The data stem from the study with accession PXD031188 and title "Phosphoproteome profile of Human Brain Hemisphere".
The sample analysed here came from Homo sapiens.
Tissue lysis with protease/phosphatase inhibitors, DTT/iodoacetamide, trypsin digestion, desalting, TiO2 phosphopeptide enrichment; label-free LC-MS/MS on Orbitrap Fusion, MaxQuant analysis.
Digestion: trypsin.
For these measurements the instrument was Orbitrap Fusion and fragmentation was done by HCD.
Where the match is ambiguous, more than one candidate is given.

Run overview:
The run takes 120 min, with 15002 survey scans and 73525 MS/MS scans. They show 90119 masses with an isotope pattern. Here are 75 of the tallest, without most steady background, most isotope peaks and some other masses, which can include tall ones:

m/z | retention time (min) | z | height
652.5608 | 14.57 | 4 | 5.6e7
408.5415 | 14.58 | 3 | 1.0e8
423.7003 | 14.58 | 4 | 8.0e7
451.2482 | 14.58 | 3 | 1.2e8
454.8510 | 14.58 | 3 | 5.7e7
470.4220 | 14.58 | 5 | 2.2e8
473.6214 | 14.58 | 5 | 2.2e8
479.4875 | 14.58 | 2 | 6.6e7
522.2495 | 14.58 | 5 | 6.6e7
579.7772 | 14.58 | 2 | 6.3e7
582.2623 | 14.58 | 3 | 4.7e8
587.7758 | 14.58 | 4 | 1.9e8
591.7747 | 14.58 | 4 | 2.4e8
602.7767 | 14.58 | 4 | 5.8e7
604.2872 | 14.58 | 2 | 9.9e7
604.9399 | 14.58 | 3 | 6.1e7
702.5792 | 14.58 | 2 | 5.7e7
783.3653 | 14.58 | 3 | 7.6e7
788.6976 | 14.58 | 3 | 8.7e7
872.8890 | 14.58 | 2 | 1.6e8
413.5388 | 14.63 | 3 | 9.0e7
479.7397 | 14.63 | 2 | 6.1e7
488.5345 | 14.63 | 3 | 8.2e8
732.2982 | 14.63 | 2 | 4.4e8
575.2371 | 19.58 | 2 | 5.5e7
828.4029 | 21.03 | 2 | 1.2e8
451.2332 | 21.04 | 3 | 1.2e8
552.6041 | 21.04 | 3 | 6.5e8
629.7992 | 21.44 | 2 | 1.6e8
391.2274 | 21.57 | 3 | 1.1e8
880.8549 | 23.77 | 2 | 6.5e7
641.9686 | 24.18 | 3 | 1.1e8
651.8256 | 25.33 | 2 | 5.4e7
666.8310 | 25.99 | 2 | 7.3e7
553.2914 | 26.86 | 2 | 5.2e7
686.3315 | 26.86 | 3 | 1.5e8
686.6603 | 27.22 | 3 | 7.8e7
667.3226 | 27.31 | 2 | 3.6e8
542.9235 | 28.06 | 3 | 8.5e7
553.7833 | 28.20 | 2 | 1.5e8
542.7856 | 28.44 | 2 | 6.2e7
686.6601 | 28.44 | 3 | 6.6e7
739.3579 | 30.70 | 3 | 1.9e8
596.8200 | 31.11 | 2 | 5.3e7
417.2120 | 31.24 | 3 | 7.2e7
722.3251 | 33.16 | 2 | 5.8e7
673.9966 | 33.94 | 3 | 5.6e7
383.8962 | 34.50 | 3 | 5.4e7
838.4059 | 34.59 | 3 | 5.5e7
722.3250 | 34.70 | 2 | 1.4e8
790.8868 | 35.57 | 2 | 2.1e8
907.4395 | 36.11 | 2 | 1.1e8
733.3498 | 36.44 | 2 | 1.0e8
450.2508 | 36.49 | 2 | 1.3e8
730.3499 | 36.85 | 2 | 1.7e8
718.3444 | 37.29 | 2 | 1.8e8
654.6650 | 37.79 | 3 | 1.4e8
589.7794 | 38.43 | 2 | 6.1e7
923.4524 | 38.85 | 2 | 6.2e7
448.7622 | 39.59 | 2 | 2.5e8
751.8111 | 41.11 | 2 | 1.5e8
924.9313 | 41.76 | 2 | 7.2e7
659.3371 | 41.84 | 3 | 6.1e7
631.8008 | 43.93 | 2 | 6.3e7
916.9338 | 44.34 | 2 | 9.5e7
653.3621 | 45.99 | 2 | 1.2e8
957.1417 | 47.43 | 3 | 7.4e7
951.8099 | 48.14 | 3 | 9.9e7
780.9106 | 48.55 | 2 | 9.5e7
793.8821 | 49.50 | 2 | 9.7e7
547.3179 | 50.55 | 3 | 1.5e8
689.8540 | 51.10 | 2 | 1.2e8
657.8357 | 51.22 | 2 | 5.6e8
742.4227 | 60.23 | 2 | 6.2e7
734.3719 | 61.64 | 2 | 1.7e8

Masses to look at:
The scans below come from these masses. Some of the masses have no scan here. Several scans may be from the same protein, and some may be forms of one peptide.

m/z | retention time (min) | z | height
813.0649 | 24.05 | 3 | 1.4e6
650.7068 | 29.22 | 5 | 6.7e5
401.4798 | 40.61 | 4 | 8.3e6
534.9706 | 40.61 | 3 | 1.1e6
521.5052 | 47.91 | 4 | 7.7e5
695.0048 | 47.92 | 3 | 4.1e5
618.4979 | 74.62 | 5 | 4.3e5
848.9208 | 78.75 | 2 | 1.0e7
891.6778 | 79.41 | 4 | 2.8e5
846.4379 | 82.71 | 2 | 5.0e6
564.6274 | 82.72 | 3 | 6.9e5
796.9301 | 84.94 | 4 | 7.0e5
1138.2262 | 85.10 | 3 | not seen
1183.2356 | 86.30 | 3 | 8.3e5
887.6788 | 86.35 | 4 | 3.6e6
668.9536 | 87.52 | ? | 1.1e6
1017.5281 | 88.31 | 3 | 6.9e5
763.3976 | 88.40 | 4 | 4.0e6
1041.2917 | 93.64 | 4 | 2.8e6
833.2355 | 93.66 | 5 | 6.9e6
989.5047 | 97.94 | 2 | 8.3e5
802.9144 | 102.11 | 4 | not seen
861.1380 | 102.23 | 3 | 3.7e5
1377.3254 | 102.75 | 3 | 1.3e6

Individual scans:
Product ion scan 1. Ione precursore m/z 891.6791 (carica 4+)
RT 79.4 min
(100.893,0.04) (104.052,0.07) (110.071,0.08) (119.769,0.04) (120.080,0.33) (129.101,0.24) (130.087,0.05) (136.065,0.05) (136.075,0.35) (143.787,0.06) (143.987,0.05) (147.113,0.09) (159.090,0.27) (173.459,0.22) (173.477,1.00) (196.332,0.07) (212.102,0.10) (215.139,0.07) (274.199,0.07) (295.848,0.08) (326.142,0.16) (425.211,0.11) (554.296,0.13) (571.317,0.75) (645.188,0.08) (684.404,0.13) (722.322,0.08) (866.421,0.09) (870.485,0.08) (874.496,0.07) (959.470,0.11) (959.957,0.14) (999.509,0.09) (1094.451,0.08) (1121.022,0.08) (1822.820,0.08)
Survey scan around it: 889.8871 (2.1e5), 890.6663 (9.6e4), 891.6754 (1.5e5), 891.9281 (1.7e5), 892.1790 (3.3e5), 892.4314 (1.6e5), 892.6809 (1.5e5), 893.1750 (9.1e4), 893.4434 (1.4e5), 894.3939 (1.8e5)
Best candidate: MSM[Oxidation]KEVDEQMLSVQSKNSSYFVEWIPNNVK (40%); else M[Oxidation]SMKEVDEQMLSVQSKNSSYFVEWIPNNVK (20%)
The site of the modification is ambiguous.
Marked peaks (best match): 147.113 y1, 571.317 y5, 684.404 y6, 870.485 y7, 722.322 b6, 1094.451 b9, 129.101 y1-18, 130.087 y1-17, 554.296 y5-17, 212.102 int(PN), 425.211 int(PNNV), 104.052 immonium M, 120.080 immonium F, 136.075 immonium Y, 159.090 immonium W

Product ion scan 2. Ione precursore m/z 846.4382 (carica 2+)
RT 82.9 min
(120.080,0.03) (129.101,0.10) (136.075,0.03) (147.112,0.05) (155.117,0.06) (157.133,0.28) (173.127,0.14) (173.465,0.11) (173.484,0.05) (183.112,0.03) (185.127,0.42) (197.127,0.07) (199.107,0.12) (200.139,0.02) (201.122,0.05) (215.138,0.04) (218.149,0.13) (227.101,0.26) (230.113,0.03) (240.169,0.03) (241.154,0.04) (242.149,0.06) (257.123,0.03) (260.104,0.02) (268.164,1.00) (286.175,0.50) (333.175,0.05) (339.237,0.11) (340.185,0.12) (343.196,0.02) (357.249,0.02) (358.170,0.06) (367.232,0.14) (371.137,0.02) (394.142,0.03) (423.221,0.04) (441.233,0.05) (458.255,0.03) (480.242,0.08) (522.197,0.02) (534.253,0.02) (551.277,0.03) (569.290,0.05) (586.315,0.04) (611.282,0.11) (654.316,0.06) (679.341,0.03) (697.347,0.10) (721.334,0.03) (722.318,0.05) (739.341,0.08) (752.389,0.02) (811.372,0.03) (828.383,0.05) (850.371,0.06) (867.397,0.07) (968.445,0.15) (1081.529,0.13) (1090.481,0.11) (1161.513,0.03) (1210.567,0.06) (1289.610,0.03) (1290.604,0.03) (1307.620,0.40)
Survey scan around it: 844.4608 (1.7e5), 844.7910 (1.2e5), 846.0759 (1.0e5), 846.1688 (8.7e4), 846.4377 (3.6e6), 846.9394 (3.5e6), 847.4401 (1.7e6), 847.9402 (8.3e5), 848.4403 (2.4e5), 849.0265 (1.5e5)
Best candidate: ALTVPELTQQMFDAK (99%)
Marked peaks: 147.112 y1, 218.149 y2, 333.175 y3, 480.242 y4, 611.282 y5, 739.341 y6, 867.397 y7, 968.445 y8, 1081.529 y9, 1210.567 y10, 1307.620 y11, 654.316 y11^2, 185.127 b2, 286.175 b3, 129.101 y1-18, 200.139 y2-18, 201.122 y2-17, 721.334 y6-18, 722.318 y6-17, 850.371 y7-17, 1289.610 y11-18, 1290.604 y11-17, 268.164 b3-18, 367.232 b4-18, 157.133 a2, 197.127 int(VP), 199.107 int(PE-28), 215.138 int(LT), 227.101 int(PE), 230.113 int(TQ), 257.123 int(QQ), 260.104 int(QM), 340.185 int(PEL), 343.196 int(LTQ), 358.170 int(TQQ), 394.142 int(MFD), 441.233 int(PELT), 522.197 int(QMFD), 569.290 int(PELTQ), 697.347 int(PELTQQ), 120.080 immonium F

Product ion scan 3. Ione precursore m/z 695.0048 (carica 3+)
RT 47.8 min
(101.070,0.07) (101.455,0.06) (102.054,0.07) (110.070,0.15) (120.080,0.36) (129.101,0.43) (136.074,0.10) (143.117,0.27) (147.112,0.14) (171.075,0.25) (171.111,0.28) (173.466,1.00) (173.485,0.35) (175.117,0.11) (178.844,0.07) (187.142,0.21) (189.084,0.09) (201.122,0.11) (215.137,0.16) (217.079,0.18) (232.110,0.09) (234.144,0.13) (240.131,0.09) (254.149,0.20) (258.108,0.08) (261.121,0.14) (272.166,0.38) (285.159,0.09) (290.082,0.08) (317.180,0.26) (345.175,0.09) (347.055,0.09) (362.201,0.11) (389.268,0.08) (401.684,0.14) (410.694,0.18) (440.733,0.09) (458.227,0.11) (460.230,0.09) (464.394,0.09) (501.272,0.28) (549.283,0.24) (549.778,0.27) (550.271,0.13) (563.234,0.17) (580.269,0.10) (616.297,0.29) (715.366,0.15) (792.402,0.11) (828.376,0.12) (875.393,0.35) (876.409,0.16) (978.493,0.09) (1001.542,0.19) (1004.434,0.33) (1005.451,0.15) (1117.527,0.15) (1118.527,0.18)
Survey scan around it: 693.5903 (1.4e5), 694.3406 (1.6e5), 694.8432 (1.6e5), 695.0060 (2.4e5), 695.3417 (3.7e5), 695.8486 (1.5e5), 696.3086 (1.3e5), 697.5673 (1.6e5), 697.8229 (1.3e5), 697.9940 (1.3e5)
Best candidate: GRMSMKEVDEQMLSVQSK (90%)
Marked peaks: 147.112 y1, 234.144 y2, 362.201 y3, 345.175 b3, 563.234 b5, 410.694 b7^2, 460.230 b8^2, 129.101 y1-18, 401.684 b7-18^2, 317.180 a3, 101.070 immonium Q, 102.054 immonium E

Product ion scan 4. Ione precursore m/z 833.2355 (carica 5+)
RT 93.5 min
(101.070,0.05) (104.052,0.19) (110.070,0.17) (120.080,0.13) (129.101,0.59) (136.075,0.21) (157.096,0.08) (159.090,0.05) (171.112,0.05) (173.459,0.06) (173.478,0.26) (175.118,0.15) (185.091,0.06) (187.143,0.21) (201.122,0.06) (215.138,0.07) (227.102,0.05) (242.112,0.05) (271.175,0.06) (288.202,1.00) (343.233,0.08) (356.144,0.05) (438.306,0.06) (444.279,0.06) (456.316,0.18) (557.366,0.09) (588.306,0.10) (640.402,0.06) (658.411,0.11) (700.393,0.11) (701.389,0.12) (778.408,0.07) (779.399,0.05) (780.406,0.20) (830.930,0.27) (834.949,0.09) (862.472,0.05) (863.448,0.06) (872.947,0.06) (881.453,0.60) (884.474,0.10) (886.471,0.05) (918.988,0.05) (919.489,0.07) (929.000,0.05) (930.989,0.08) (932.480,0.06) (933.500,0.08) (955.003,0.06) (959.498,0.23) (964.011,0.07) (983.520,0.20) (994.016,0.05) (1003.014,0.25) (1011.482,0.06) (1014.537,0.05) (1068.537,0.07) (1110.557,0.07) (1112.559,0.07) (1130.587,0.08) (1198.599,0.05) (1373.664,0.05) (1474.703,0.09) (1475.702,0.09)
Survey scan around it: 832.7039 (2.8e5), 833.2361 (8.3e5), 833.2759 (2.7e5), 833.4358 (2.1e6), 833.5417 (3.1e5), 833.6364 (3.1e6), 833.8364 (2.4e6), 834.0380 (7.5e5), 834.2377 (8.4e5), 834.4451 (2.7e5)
Best candidate: TLKLTTPTYGDLNHLVSATMSGVTTC[Carbamidomethyl]LRFPGQLNADLR (99%)
Marked peaks: 175.118 y1, 288.202 y2, 588.306 y5, 701.389 y6, 886.471 y8, 983.520 y9, 1130.587 y10, 700.393 y12^2, 780.406 y13^2, 830.930 y14^2, 881.453 y15^2, 930.989 y16^2, 959.498 y17^2, 1003.014 y18^2, 1068.537 y19^2, 215.138 b2, 343.233 b3, 456.316 b4, 557.366 b5, 658.411 b6, 778.408 b14^2, 834.949 b15^2, 884.474 b16^2, 271.175 y2-17, 872.947 y15-17^2, 994.016 y18-18^2, 1110.557 y20-17^2, 438.306 b4-18, 640.402 b6-18, 918.988 b17-18^2, 919.489 b17-17^2, 955.003 b18-17^2, 1373.664 b26-17^2, 187.143 a2, 129.101 int(GV-28), 157.096 int(GV), 201.122 int(VT), 444.279 int(KLTT), 101.070 immonium Q, 104.052 immonium M, 110.070 immonium H, 120.080 immonium F, 136.075 immonium Y

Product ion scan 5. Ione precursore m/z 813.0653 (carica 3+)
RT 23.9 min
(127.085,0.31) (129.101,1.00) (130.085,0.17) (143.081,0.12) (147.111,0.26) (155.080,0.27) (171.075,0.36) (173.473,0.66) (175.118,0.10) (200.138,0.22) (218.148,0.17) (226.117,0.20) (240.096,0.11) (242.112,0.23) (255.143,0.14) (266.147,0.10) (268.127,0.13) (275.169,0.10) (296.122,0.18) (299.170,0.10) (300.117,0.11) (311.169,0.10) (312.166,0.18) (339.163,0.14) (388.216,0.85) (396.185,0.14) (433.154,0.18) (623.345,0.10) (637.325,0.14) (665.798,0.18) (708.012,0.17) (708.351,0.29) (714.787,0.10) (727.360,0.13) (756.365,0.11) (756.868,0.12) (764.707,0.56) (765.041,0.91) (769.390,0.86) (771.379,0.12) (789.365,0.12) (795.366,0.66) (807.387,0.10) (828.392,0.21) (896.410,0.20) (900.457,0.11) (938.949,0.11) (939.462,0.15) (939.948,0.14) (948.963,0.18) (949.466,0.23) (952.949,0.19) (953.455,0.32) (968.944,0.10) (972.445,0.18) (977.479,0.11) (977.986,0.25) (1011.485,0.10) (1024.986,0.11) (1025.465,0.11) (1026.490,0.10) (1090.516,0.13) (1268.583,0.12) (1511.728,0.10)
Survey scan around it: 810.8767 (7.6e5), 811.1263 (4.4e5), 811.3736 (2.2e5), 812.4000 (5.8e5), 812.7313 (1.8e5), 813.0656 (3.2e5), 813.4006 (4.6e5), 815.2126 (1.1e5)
Best candidate: APPPPASIPMPDDRDAYEEIVR selected as M+1 (30%); else AAVNGYSGSDTVGAGFTQAKEHIR selected as M+1 (5%)
More than one sequence is compatible with the scan.
Marked peaks (best match): 175.118 y1, 953.455 y16^2, 266.147 b3, 896.410 b17^2, 1025.465 b19^2, 1268.583 b13-18

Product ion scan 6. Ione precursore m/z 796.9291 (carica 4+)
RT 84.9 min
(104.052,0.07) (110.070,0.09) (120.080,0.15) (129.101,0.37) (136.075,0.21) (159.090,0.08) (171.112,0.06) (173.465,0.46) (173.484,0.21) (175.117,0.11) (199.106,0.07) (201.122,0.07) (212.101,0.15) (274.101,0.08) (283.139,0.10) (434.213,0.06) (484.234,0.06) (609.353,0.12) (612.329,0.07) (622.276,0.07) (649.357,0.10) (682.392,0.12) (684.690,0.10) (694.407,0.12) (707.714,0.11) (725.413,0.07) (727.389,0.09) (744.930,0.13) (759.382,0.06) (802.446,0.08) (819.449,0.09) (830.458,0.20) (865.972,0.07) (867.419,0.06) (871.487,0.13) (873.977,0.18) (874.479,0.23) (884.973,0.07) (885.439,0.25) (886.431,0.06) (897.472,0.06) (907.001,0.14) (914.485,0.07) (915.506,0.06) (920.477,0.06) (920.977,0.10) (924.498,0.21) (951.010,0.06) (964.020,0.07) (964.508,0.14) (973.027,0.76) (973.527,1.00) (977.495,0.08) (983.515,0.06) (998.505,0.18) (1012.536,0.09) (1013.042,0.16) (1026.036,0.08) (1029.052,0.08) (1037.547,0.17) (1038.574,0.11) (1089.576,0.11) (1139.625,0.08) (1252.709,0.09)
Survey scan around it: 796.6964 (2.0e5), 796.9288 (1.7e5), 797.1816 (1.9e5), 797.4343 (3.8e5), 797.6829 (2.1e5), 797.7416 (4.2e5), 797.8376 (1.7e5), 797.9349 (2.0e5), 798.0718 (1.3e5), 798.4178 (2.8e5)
Best candidate: DGTLKPGDTIIEPTSGNTGIGLALAAAVRGYR (90%)
Marked peaks: 175.117 y1, 609.353 y12^2, 694.407 y14^2, 744.930 y15^2, 830.458 y17^2, 873.977 y18^2, 924.498 y19^2, 973.027 y20^2, 1037.547 y21^2, 274.101 b3, 612.329 b6, 998.505 b10, 964.020 y20-18^2, 964.508 y20-17^2, 867.419 b9-18, 434.213 b9-18^2, 484.234 int(PGDTI), 136.075 immonium Y, 874.479 y18^2 isotope, 973.527 y20^2 isotope

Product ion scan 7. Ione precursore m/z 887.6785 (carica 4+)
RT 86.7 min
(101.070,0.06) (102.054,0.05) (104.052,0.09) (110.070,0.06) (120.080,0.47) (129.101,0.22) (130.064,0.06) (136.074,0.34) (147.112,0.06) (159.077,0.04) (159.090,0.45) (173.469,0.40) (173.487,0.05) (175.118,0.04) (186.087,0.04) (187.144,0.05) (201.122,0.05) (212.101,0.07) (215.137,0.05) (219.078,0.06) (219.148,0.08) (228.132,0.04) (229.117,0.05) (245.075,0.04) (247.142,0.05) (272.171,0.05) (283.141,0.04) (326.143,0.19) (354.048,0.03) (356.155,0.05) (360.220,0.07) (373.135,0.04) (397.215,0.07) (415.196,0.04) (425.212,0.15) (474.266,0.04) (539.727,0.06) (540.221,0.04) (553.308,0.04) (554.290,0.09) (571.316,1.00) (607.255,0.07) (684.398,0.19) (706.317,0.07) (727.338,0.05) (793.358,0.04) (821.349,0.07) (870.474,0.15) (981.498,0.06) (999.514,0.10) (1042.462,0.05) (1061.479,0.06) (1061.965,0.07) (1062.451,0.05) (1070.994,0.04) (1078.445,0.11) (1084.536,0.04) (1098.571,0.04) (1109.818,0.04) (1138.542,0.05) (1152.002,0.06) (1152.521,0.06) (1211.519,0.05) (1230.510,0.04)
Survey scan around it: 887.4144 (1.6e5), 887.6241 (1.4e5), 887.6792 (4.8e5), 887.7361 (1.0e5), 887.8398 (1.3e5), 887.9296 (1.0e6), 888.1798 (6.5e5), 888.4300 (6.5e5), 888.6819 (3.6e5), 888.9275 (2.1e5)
Best candidate: MSMKEVDEQMLSVQSKNSSYFVEWIPNNVK (90%)
Marked peaks: 147.112 y1, 360.220 y3, 474.266 y4, 571.316 y5, 684.398 y6, 870.474 y7, 999.514 y8, 1098.571 y9, 219.078 b2, 607.255 b5, 706.317 b6, 821.349 b7, 1078.445 b9, 539.727 b9^2, 1152.002 b20^2, 129.101 y1-18, 554.290 y5-17, 981.498 y8-18, 1061.479 b19-18^2, 1061.965 b19-17^2, 201.122 int(LS), 212.101 int(PN), 219.148 int(FV-28), 228.132 int(VQ), 229.117 int(EV), 245.075 int(DE), 247.142 int(FV), 326.143 int(PNN), 373.135 int(DEQ), 415.196 int(VEW), 425.212 int(PNNV), 101.070 immonium Q, 102.054 immonium E, 104.052 immonium M, 120.080 immonium F, 136.074 immonium Y, 159.090 immonium W

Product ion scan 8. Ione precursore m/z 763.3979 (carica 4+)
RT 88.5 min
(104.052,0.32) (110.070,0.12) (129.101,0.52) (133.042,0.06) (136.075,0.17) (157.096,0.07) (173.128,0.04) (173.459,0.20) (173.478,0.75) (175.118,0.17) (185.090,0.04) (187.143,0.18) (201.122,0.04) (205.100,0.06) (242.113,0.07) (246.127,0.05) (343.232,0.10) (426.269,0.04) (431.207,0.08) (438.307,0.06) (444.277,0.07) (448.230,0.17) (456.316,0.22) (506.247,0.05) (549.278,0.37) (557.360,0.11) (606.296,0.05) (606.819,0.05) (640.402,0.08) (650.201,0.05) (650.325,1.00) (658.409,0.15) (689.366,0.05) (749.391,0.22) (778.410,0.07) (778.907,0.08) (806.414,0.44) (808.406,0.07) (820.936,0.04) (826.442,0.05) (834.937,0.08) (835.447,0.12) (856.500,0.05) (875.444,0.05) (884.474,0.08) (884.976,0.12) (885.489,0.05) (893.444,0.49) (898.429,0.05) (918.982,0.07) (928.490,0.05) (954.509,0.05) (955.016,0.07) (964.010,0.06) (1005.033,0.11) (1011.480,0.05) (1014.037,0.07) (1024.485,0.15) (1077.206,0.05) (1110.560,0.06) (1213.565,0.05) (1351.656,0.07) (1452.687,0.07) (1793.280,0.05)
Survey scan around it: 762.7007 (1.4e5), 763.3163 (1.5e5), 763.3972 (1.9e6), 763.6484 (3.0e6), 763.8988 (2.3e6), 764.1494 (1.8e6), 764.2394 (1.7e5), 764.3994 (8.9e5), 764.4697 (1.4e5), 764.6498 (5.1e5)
Relative to scan 4, the neutral mass is about 1111.58 Da lighter. Recurring here: scan 4's b3, b4, b5, b6, b14^2, b16^2 and y1.
Best candidate: TLKLTTPTYGDLNHLVSATMSGVTTC[Carbamidomethyl]LR (99%)
Marked peaks: 175.118 y1, 448.230 y3, 549.278 y4, 650.325 y5, 749.391 y6, 806.414 y7, 893.444 y8, 1024.485 y9, 343.232 b3, 456.316 b4, 557.360 b5, 658.409 b6, 856.500 b8, 778.410 b14^2, 884.474 b16^2, 1014.037 b19^2, 431.207 y3-17, 438.307 b4-18, 640.402 b6-18, 918.982 b17-18^2, 954.509 b18-18^2, 1005.033 b19-18^2, 187.143 a2, 129.101 int(GV-28), 157.096 int(GV), 173.128 int(VT-28), 201.122 int(VT), 444.277 int(KLTT), 104.052 immonium M, 110.070 immonium H, 133.042 immonium C(cam), 136.075 immonium Y, 778.907 b14^2 isotope, 884.976 b16^2 isotope, 955.016 b18-18^2 isotope

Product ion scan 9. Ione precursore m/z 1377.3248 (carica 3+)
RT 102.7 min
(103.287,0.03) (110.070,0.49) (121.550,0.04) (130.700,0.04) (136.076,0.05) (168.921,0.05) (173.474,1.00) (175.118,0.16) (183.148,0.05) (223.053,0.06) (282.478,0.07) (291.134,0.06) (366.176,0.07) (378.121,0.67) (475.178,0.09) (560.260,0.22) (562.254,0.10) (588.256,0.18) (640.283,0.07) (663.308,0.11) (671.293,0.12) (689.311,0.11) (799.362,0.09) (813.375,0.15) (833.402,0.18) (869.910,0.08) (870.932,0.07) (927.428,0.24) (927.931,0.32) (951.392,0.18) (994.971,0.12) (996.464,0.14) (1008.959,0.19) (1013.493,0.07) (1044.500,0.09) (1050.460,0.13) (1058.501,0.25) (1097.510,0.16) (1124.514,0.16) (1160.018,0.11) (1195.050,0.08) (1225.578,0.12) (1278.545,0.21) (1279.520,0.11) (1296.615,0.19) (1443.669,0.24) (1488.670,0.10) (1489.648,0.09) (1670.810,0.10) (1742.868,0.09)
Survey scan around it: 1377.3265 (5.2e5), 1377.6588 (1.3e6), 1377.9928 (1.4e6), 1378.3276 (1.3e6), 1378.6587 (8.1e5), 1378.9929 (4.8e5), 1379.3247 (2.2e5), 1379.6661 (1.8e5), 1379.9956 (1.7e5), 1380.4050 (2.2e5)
Best candidate: C[Pyro-carbamidomethyl]PHPLTFDVNNPLHLDYVMAAANLFAQTYGLTGSQDR (70%)
Marked peaks: 175.118 y1, 562.254 y5, 663.308 y6, 833.402 y8, 996.464 y9, 1097.510 y10, 1225.578 y11, 1296.615 y12, 1443.669 y13, 1670.810 y15, 378.121 b3, 475.178 b4, 588.256 b5, 689.311 b6, 951.392 b8, 1050.460 b9, 1278.545 b11, 1488.670 b13, 813.375 b14^2, 869.910 b15^2, 927.428 b16^2, 1008.959 b17^2, 1058.501 b18^2, 1195.050 b21^2, 640.283 y12-17^2, 223.053 b2-18, 671.293 b6-18, 560.260 a5, 366.176 int(HLD), 110.070 immonium H, 136.076 immonium Y, 927.931 b16^2 isotope

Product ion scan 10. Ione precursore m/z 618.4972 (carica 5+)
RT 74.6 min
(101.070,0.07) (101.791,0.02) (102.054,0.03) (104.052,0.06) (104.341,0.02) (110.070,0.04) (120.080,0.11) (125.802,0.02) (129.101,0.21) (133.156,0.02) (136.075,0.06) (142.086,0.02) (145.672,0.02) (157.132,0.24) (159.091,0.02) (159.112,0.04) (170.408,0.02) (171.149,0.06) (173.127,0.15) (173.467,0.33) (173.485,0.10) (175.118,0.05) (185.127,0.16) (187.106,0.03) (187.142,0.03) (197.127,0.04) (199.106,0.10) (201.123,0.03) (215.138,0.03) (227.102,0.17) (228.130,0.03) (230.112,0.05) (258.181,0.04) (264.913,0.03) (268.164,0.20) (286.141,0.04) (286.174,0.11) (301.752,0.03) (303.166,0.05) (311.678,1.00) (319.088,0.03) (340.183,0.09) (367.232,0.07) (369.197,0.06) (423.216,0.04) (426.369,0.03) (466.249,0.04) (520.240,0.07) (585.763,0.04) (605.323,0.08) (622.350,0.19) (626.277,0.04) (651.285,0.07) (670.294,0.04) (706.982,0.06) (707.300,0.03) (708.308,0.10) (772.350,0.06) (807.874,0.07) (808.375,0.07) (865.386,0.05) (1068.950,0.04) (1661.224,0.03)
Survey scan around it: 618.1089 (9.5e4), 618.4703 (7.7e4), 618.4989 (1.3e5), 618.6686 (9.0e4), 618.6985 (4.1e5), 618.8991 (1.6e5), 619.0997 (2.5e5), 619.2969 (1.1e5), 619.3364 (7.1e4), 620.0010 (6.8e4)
Best candidate: ALTVPELTQQMFDAKNMMAAC[Carbamidomethyl]DPRHGR (99%)
Marked peaks: 175.118 y1, 369.197 y3, 622.350 y5, 311.678 y5^2, 520.240 y9^2, 585.763 y10^2, 651.285 y11^2, 708.308 y12^2, 772.350 y13^2, 807.874 y14^2, 865.386 y15^2, 626.277 y16^3, 185.127 b2, 286.174 b3, 605.323 y5-17, 303.166 y5-17^2, 268.164 b3-18, 367.232 b4-18, 157.132 a2, 258.181 a3, 173.127 int(TV-28), 187.142 int(LT-28), 197.127 int(VP), 199.106 int(PE-28), 201.123 int(TV), 215.138 int(LT), 227.102 int(PE), 230.112 int(TQ), 340.183 int(PEL), 101.070 immonium Q, 102.054 immonium E, 104.052 immonium M, 110.070 immonium H, 120.080 immonium F, 808.375 y14^2 isotope

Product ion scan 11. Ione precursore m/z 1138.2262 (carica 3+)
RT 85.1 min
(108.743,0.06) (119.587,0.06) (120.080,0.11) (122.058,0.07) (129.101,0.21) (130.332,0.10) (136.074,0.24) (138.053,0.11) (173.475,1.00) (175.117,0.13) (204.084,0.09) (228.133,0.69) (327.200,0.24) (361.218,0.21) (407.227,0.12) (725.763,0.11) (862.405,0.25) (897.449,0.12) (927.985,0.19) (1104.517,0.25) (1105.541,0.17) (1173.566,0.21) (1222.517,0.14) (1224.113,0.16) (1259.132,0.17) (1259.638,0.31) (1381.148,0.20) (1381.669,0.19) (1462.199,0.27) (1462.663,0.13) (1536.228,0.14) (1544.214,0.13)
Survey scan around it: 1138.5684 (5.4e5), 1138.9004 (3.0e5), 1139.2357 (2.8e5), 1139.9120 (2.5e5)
Best candidate: INVYYNEATGGNYVPRAVLVDLEPGTMDSVR (90%)
Marked peaks: 175.117 y1, 361.218 y3, 862.405 y8, 1104.517 y10, 927.985 y17^2, 1259.132 y24^2, 1462.199 y27^2, 228.133 b2, 327.200 b3, 136.074 immonium Y, 1259.638 y24^2 isotope

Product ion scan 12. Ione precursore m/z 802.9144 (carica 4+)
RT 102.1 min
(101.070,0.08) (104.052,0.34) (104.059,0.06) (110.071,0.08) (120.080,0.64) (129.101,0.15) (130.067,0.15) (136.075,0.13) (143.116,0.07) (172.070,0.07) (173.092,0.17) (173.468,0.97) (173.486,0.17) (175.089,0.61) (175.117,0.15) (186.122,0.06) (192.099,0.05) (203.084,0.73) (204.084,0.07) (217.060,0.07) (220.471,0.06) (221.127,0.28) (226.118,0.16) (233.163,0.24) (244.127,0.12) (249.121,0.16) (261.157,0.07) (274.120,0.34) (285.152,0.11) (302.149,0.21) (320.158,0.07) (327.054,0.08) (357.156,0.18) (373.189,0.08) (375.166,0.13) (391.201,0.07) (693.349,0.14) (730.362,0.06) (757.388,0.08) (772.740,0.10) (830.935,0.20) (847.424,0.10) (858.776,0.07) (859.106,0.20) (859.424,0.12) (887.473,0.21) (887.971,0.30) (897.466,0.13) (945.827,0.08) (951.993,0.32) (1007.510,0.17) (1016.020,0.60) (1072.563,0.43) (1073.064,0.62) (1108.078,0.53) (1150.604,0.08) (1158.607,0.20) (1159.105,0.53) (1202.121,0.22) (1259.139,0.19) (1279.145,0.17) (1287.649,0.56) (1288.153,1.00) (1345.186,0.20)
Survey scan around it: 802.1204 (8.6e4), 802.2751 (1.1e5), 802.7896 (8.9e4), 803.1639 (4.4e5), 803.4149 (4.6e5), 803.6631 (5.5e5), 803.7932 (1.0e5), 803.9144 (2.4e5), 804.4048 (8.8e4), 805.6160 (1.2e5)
Best candidate: MAATFIGNSTAIQELFKRISEQFTAMFR (99%)
Marked peaks: 175.117 y1, 693.349 y11^2, 757.388 y12^2, 830.935 y13^2, 887.473 y14^2, 951.993 y15^2, 1016.020 y16^2, 1072.563 y17^2, 1108.078 y18^2, 1158.607 y19^2, 772.740 y19^3, 1202.121 y20^2, 1259.139 y21^2, 1287.649 y22^2, 858.776 y22^3, 203.084 b2, 274.120 b3, 375.166 b4, 1007.510 y16-17^2, 1279.145 y22-17^2, 357.156 b4-18, 175.089 a2, 172.070 int(GN), 173.092 int(AT), 221.127 int(TF-28), 226.118 int(AAT-18), 233.163 int(FI-28), 244.127 int(AAT), 249.121 int(TF), 261.157 int(FI), 285.152 int(IGN), 302.149 int(ATF-18), 320.158 int(ATF), 101.070 immonium Q, 104.052 immonium M, 120.080 immonium F, 859.106 y22^3 isotope, 887.971 y14^2 isotope, 1073.064 y17^2 isotope, 1159.105 y19^2 isotope, 1288.153 y22^2 isotope

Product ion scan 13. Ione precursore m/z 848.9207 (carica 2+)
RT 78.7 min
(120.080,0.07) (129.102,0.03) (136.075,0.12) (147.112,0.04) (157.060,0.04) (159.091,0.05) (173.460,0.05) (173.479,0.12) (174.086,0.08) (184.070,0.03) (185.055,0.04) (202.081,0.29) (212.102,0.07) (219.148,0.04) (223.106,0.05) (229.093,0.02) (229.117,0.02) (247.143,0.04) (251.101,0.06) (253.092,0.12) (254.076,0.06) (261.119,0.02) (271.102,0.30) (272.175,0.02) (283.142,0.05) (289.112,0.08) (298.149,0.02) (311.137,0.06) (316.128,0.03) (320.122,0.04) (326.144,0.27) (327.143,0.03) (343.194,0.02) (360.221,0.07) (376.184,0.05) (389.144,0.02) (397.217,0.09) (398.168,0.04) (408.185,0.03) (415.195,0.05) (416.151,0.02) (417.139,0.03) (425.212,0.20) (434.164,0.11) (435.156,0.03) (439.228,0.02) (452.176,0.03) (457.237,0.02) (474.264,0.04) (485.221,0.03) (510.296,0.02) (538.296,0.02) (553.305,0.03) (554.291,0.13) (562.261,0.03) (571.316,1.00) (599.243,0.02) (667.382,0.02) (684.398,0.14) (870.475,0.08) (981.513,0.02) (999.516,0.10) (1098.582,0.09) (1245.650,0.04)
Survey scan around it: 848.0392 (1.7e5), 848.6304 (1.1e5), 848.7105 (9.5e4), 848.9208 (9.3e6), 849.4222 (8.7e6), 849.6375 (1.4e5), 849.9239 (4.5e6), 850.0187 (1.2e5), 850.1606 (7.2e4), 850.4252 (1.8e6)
Relative to scan 7, the neutral mass is about 1850.86 Da lighter. Shared peaks include scan 7's y1, y3, y4, y5, y6, y7, y8 and y9.
Best candidate: NSSYFVEWIPNNVK (99%)
Marked peaks: 147.112 y1, 360.221 y3, 474.264 y4, 571.316 y5, 684.398 y6, 870.475 y7, 999.516 y8, 1098.582 y9, 1245.650 y10, 202.081 b2, 289.112 b3, 452.176 b4, 599.243 b5, 129.102 y1-18, 343.194 y3-17, 457.237 y4-17, 554.291 y5-17, 981.513 y8-18, 184.070 b2-18, 185.055 b2-17, 271.102 b3-18, 434.164 b4-18, 174.086 a2, 261.119 a3, 212.102 int(PN), 219.148 int(FV-28), 223.106 int(SY-28), 229.093 int(NN), 229.117 int(VE), 247.143 int(FV), 251.101 int(SY), 283.142 int(YF-28), 311.137 int(YF), 316.128 int(EW), 326.144 int(PNN), 376.184 int(FVE), 398.168 int(SYF), 415.195 int(VEW), 425.212 int(PNNV), 439.228 int(IPNN), 562.261 int(FVEW), 120.080 immonium F, 136.075 immonium Y, 159.091 immonium W

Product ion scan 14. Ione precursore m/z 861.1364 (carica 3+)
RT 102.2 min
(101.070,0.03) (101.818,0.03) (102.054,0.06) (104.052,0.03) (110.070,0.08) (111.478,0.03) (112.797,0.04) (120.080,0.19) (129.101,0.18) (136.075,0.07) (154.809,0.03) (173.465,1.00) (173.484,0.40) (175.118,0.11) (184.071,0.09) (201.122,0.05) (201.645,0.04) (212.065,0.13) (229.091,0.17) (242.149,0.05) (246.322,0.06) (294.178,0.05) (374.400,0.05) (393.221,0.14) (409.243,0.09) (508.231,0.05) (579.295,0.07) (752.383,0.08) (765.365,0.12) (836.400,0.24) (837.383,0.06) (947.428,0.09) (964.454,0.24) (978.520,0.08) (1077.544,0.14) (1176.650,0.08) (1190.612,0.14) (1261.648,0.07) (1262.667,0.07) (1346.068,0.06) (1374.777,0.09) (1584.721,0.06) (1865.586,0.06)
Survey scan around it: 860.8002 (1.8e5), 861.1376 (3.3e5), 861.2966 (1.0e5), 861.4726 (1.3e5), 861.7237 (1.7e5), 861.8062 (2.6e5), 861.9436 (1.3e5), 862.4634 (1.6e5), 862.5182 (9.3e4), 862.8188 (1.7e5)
Best candidate: NNPPTIVQDKVLALIQAWADAFR selected as M+1 (99%)
Marked peaks: 175.118 y1, 393.221 y3, 579.295 y5, 765.365 y6, 836.400 y7, 964.454 y8, 1077.544 y9, 1190.612 y10, 1261.648 y11, 1176.650 y21^2, 229.091 b2, 947.428 y8-17, 212.065 b2-17, 242.149 int(IQ), 409.243 int(PPTI), 101.070 immonium Q, 120.080 immonium F

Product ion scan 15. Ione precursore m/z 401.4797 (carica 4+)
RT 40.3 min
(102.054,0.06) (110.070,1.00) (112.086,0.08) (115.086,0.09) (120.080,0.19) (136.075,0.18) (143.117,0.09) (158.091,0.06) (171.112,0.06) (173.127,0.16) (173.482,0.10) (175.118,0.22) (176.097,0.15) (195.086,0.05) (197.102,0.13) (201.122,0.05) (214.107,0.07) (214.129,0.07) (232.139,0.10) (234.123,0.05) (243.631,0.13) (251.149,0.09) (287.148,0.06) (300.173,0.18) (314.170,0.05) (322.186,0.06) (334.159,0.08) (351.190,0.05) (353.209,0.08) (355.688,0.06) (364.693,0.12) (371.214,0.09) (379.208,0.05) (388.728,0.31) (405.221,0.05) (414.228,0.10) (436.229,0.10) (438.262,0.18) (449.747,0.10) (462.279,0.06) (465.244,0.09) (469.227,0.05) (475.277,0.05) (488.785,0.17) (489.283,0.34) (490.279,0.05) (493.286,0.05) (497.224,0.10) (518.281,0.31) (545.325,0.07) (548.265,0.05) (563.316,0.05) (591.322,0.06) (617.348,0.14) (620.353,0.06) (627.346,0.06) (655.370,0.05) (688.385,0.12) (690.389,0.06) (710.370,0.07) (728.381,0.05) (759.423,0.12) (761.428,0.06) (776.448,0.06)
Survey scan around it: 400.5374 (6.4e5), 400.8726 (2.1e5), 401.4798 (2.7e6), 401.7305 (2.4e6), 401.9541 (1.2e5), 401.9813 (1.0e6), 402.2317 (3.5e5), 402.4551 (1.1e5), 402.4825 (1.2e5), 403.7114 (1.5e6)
Best candidate: HGRYLTVAAVFRGR (99%)
Marked peaks: 175.118 y1, 232.139 y2, 353.209 y6^2, 776.448 y7, 388.728 y7^2, 438.262 y8^2, 488.785 y9^2, 545.325 y10^2, 489.283 y13^3, 195.086 b2, 351.190 b3, 176.097 b3^2, 314.170 b5^2, 728.381 b6, 364.693 b6^2, 414.228 b7^2, 449.747 b8^2, 158.091 y1-17, 214.129 y2-18, 371.214 y3-17, 518.281 y4-17, 617.348 y5-17, 688.385 y6-17, 759.423 y7-17, 334.159 b3-17, 497.224 b4-17, 710.370 b6-18, 355.688 b6-18^2, 405.221 b7-18^2, 143.117 int(VA-28), 171.112 int(VA), 173.127 int(TV-28), 201.122 int(TV), 490.279 int(GRYL), 110.070 immonium H, 112.086 immonium R-17, 120.080 immonium F, 136.075 immonium Y

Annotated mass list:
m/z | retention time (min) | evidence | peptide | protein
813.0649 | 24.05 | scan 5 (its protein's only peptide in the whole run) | APPPPASIPMPDDRDAYEEIVR selected as M+1 (only a guess) | ANKRD24, if the peptide is right (rests on one peptide)
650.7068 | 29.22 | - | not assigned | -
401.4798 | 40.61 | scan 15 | HGRYLTVAAVFRGR | TUBB4A (or a close relative)
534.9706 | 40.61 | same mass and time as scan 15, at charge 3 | HGRYLTVAAVFRGR | TUBB4A (or a close relative)
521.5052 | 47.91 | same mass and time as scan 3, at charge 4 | GRMSMKEVDEQMLSVQSK | TUBB4A
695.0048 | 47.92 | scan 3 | GRMSMKEVDEQMLSVQSK | TUBB4A
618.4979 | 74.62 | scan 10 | ALTVPELTQQMFDAKNMMAAC[Carbamidomethyl]DPRHGR | TUBB4A (or a close relative)
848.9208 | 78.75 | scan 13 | NSSYFVEWIPNNVK | TUBB4A (or a close relative)
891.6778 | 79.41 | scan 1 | MSM[Oxidation]KEVDEQMLSVQSKNSSYFVEWIPNNVK (only a guess) | TUBB4A, if the peptide is right
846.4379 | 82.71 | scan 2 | ALTVPELTQQMFDAK | TUBB4A (or a close relative)
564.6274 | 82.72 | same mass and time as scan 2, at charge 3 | ALTVPELTQQMFDAK | TUBB4A (or a close relative)
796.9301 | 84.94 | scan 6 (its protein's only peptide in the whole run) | DGTLKPGDTIIEPTSGNTGIGLALAAAVRGYR | CBS (rests on one peptide)
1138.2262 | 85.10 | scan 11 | INVYYNEATGGNYVPRAVLVDLEPGTMDSVR | TUBB4A
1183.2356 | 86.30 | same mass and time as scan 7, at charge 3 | MSMKEVDEQMLSVQSKNSSYFVEWIPNNVK | TUBB4A
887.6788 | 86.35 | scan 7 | MSMKEVDEQMLSVQSKNSSYFVEWIPNNVK | TUBB4A
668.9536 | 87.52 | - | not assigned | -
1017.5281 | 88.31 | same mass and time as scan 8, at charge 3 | TLKLTTPTYGDLNHLVSATMSGVTTC[Carbamidomethyl]LR | TUBB4A (or a close relative)
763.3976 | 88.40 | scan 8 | TLKLTTPTYGDLNHLVSATMSGVTTC[Carbamidomethyl]LR | TUBB4A (or a close relative)
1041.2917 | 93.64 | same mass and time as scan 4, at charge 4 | TLKLTTPTYGDLNHLVSATMSGVTTC[Carbamidomethyl]LRFPGQLNADLR | TUBB4A (or a close relative)
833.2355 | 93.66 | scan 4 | TLKLTTPTYGDLNHLVSATMSGVTTC[Carbamidomethyl]LRFPGQLNADLR | TUBB4A (or a close relative)
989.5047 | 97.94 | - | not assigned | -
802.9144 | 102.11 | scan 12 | MAATFIGNSTAIQELFKRISEQFTAMFR | TUBB4A
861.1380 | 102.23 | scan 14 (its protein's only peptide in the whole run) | NNPPTIVQDKVLALIQAWADAFR selected as M+1 | TOM1L2 (rests on one peptide)
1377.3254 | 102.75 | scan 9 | C[Pyro-carbamidomethyl]PHPLTFDVNNPLHLDYVMAAANLFAQTYGLTGSQDR (uncertain) | UBA1, if the peptide is right

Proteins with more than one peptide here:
- Scans 2, 3, 4, 7, 8, 10, 11, 12, 13 and 15: 10 peptides of Tubulin beta-4A chain (TUBB4A, P04350). These scans cover residues 47-77, 214-251, 283-350 and 363-390 of its 444 residues. 6 of the peptides could also come from a close relative. Scan 1 may belong here too.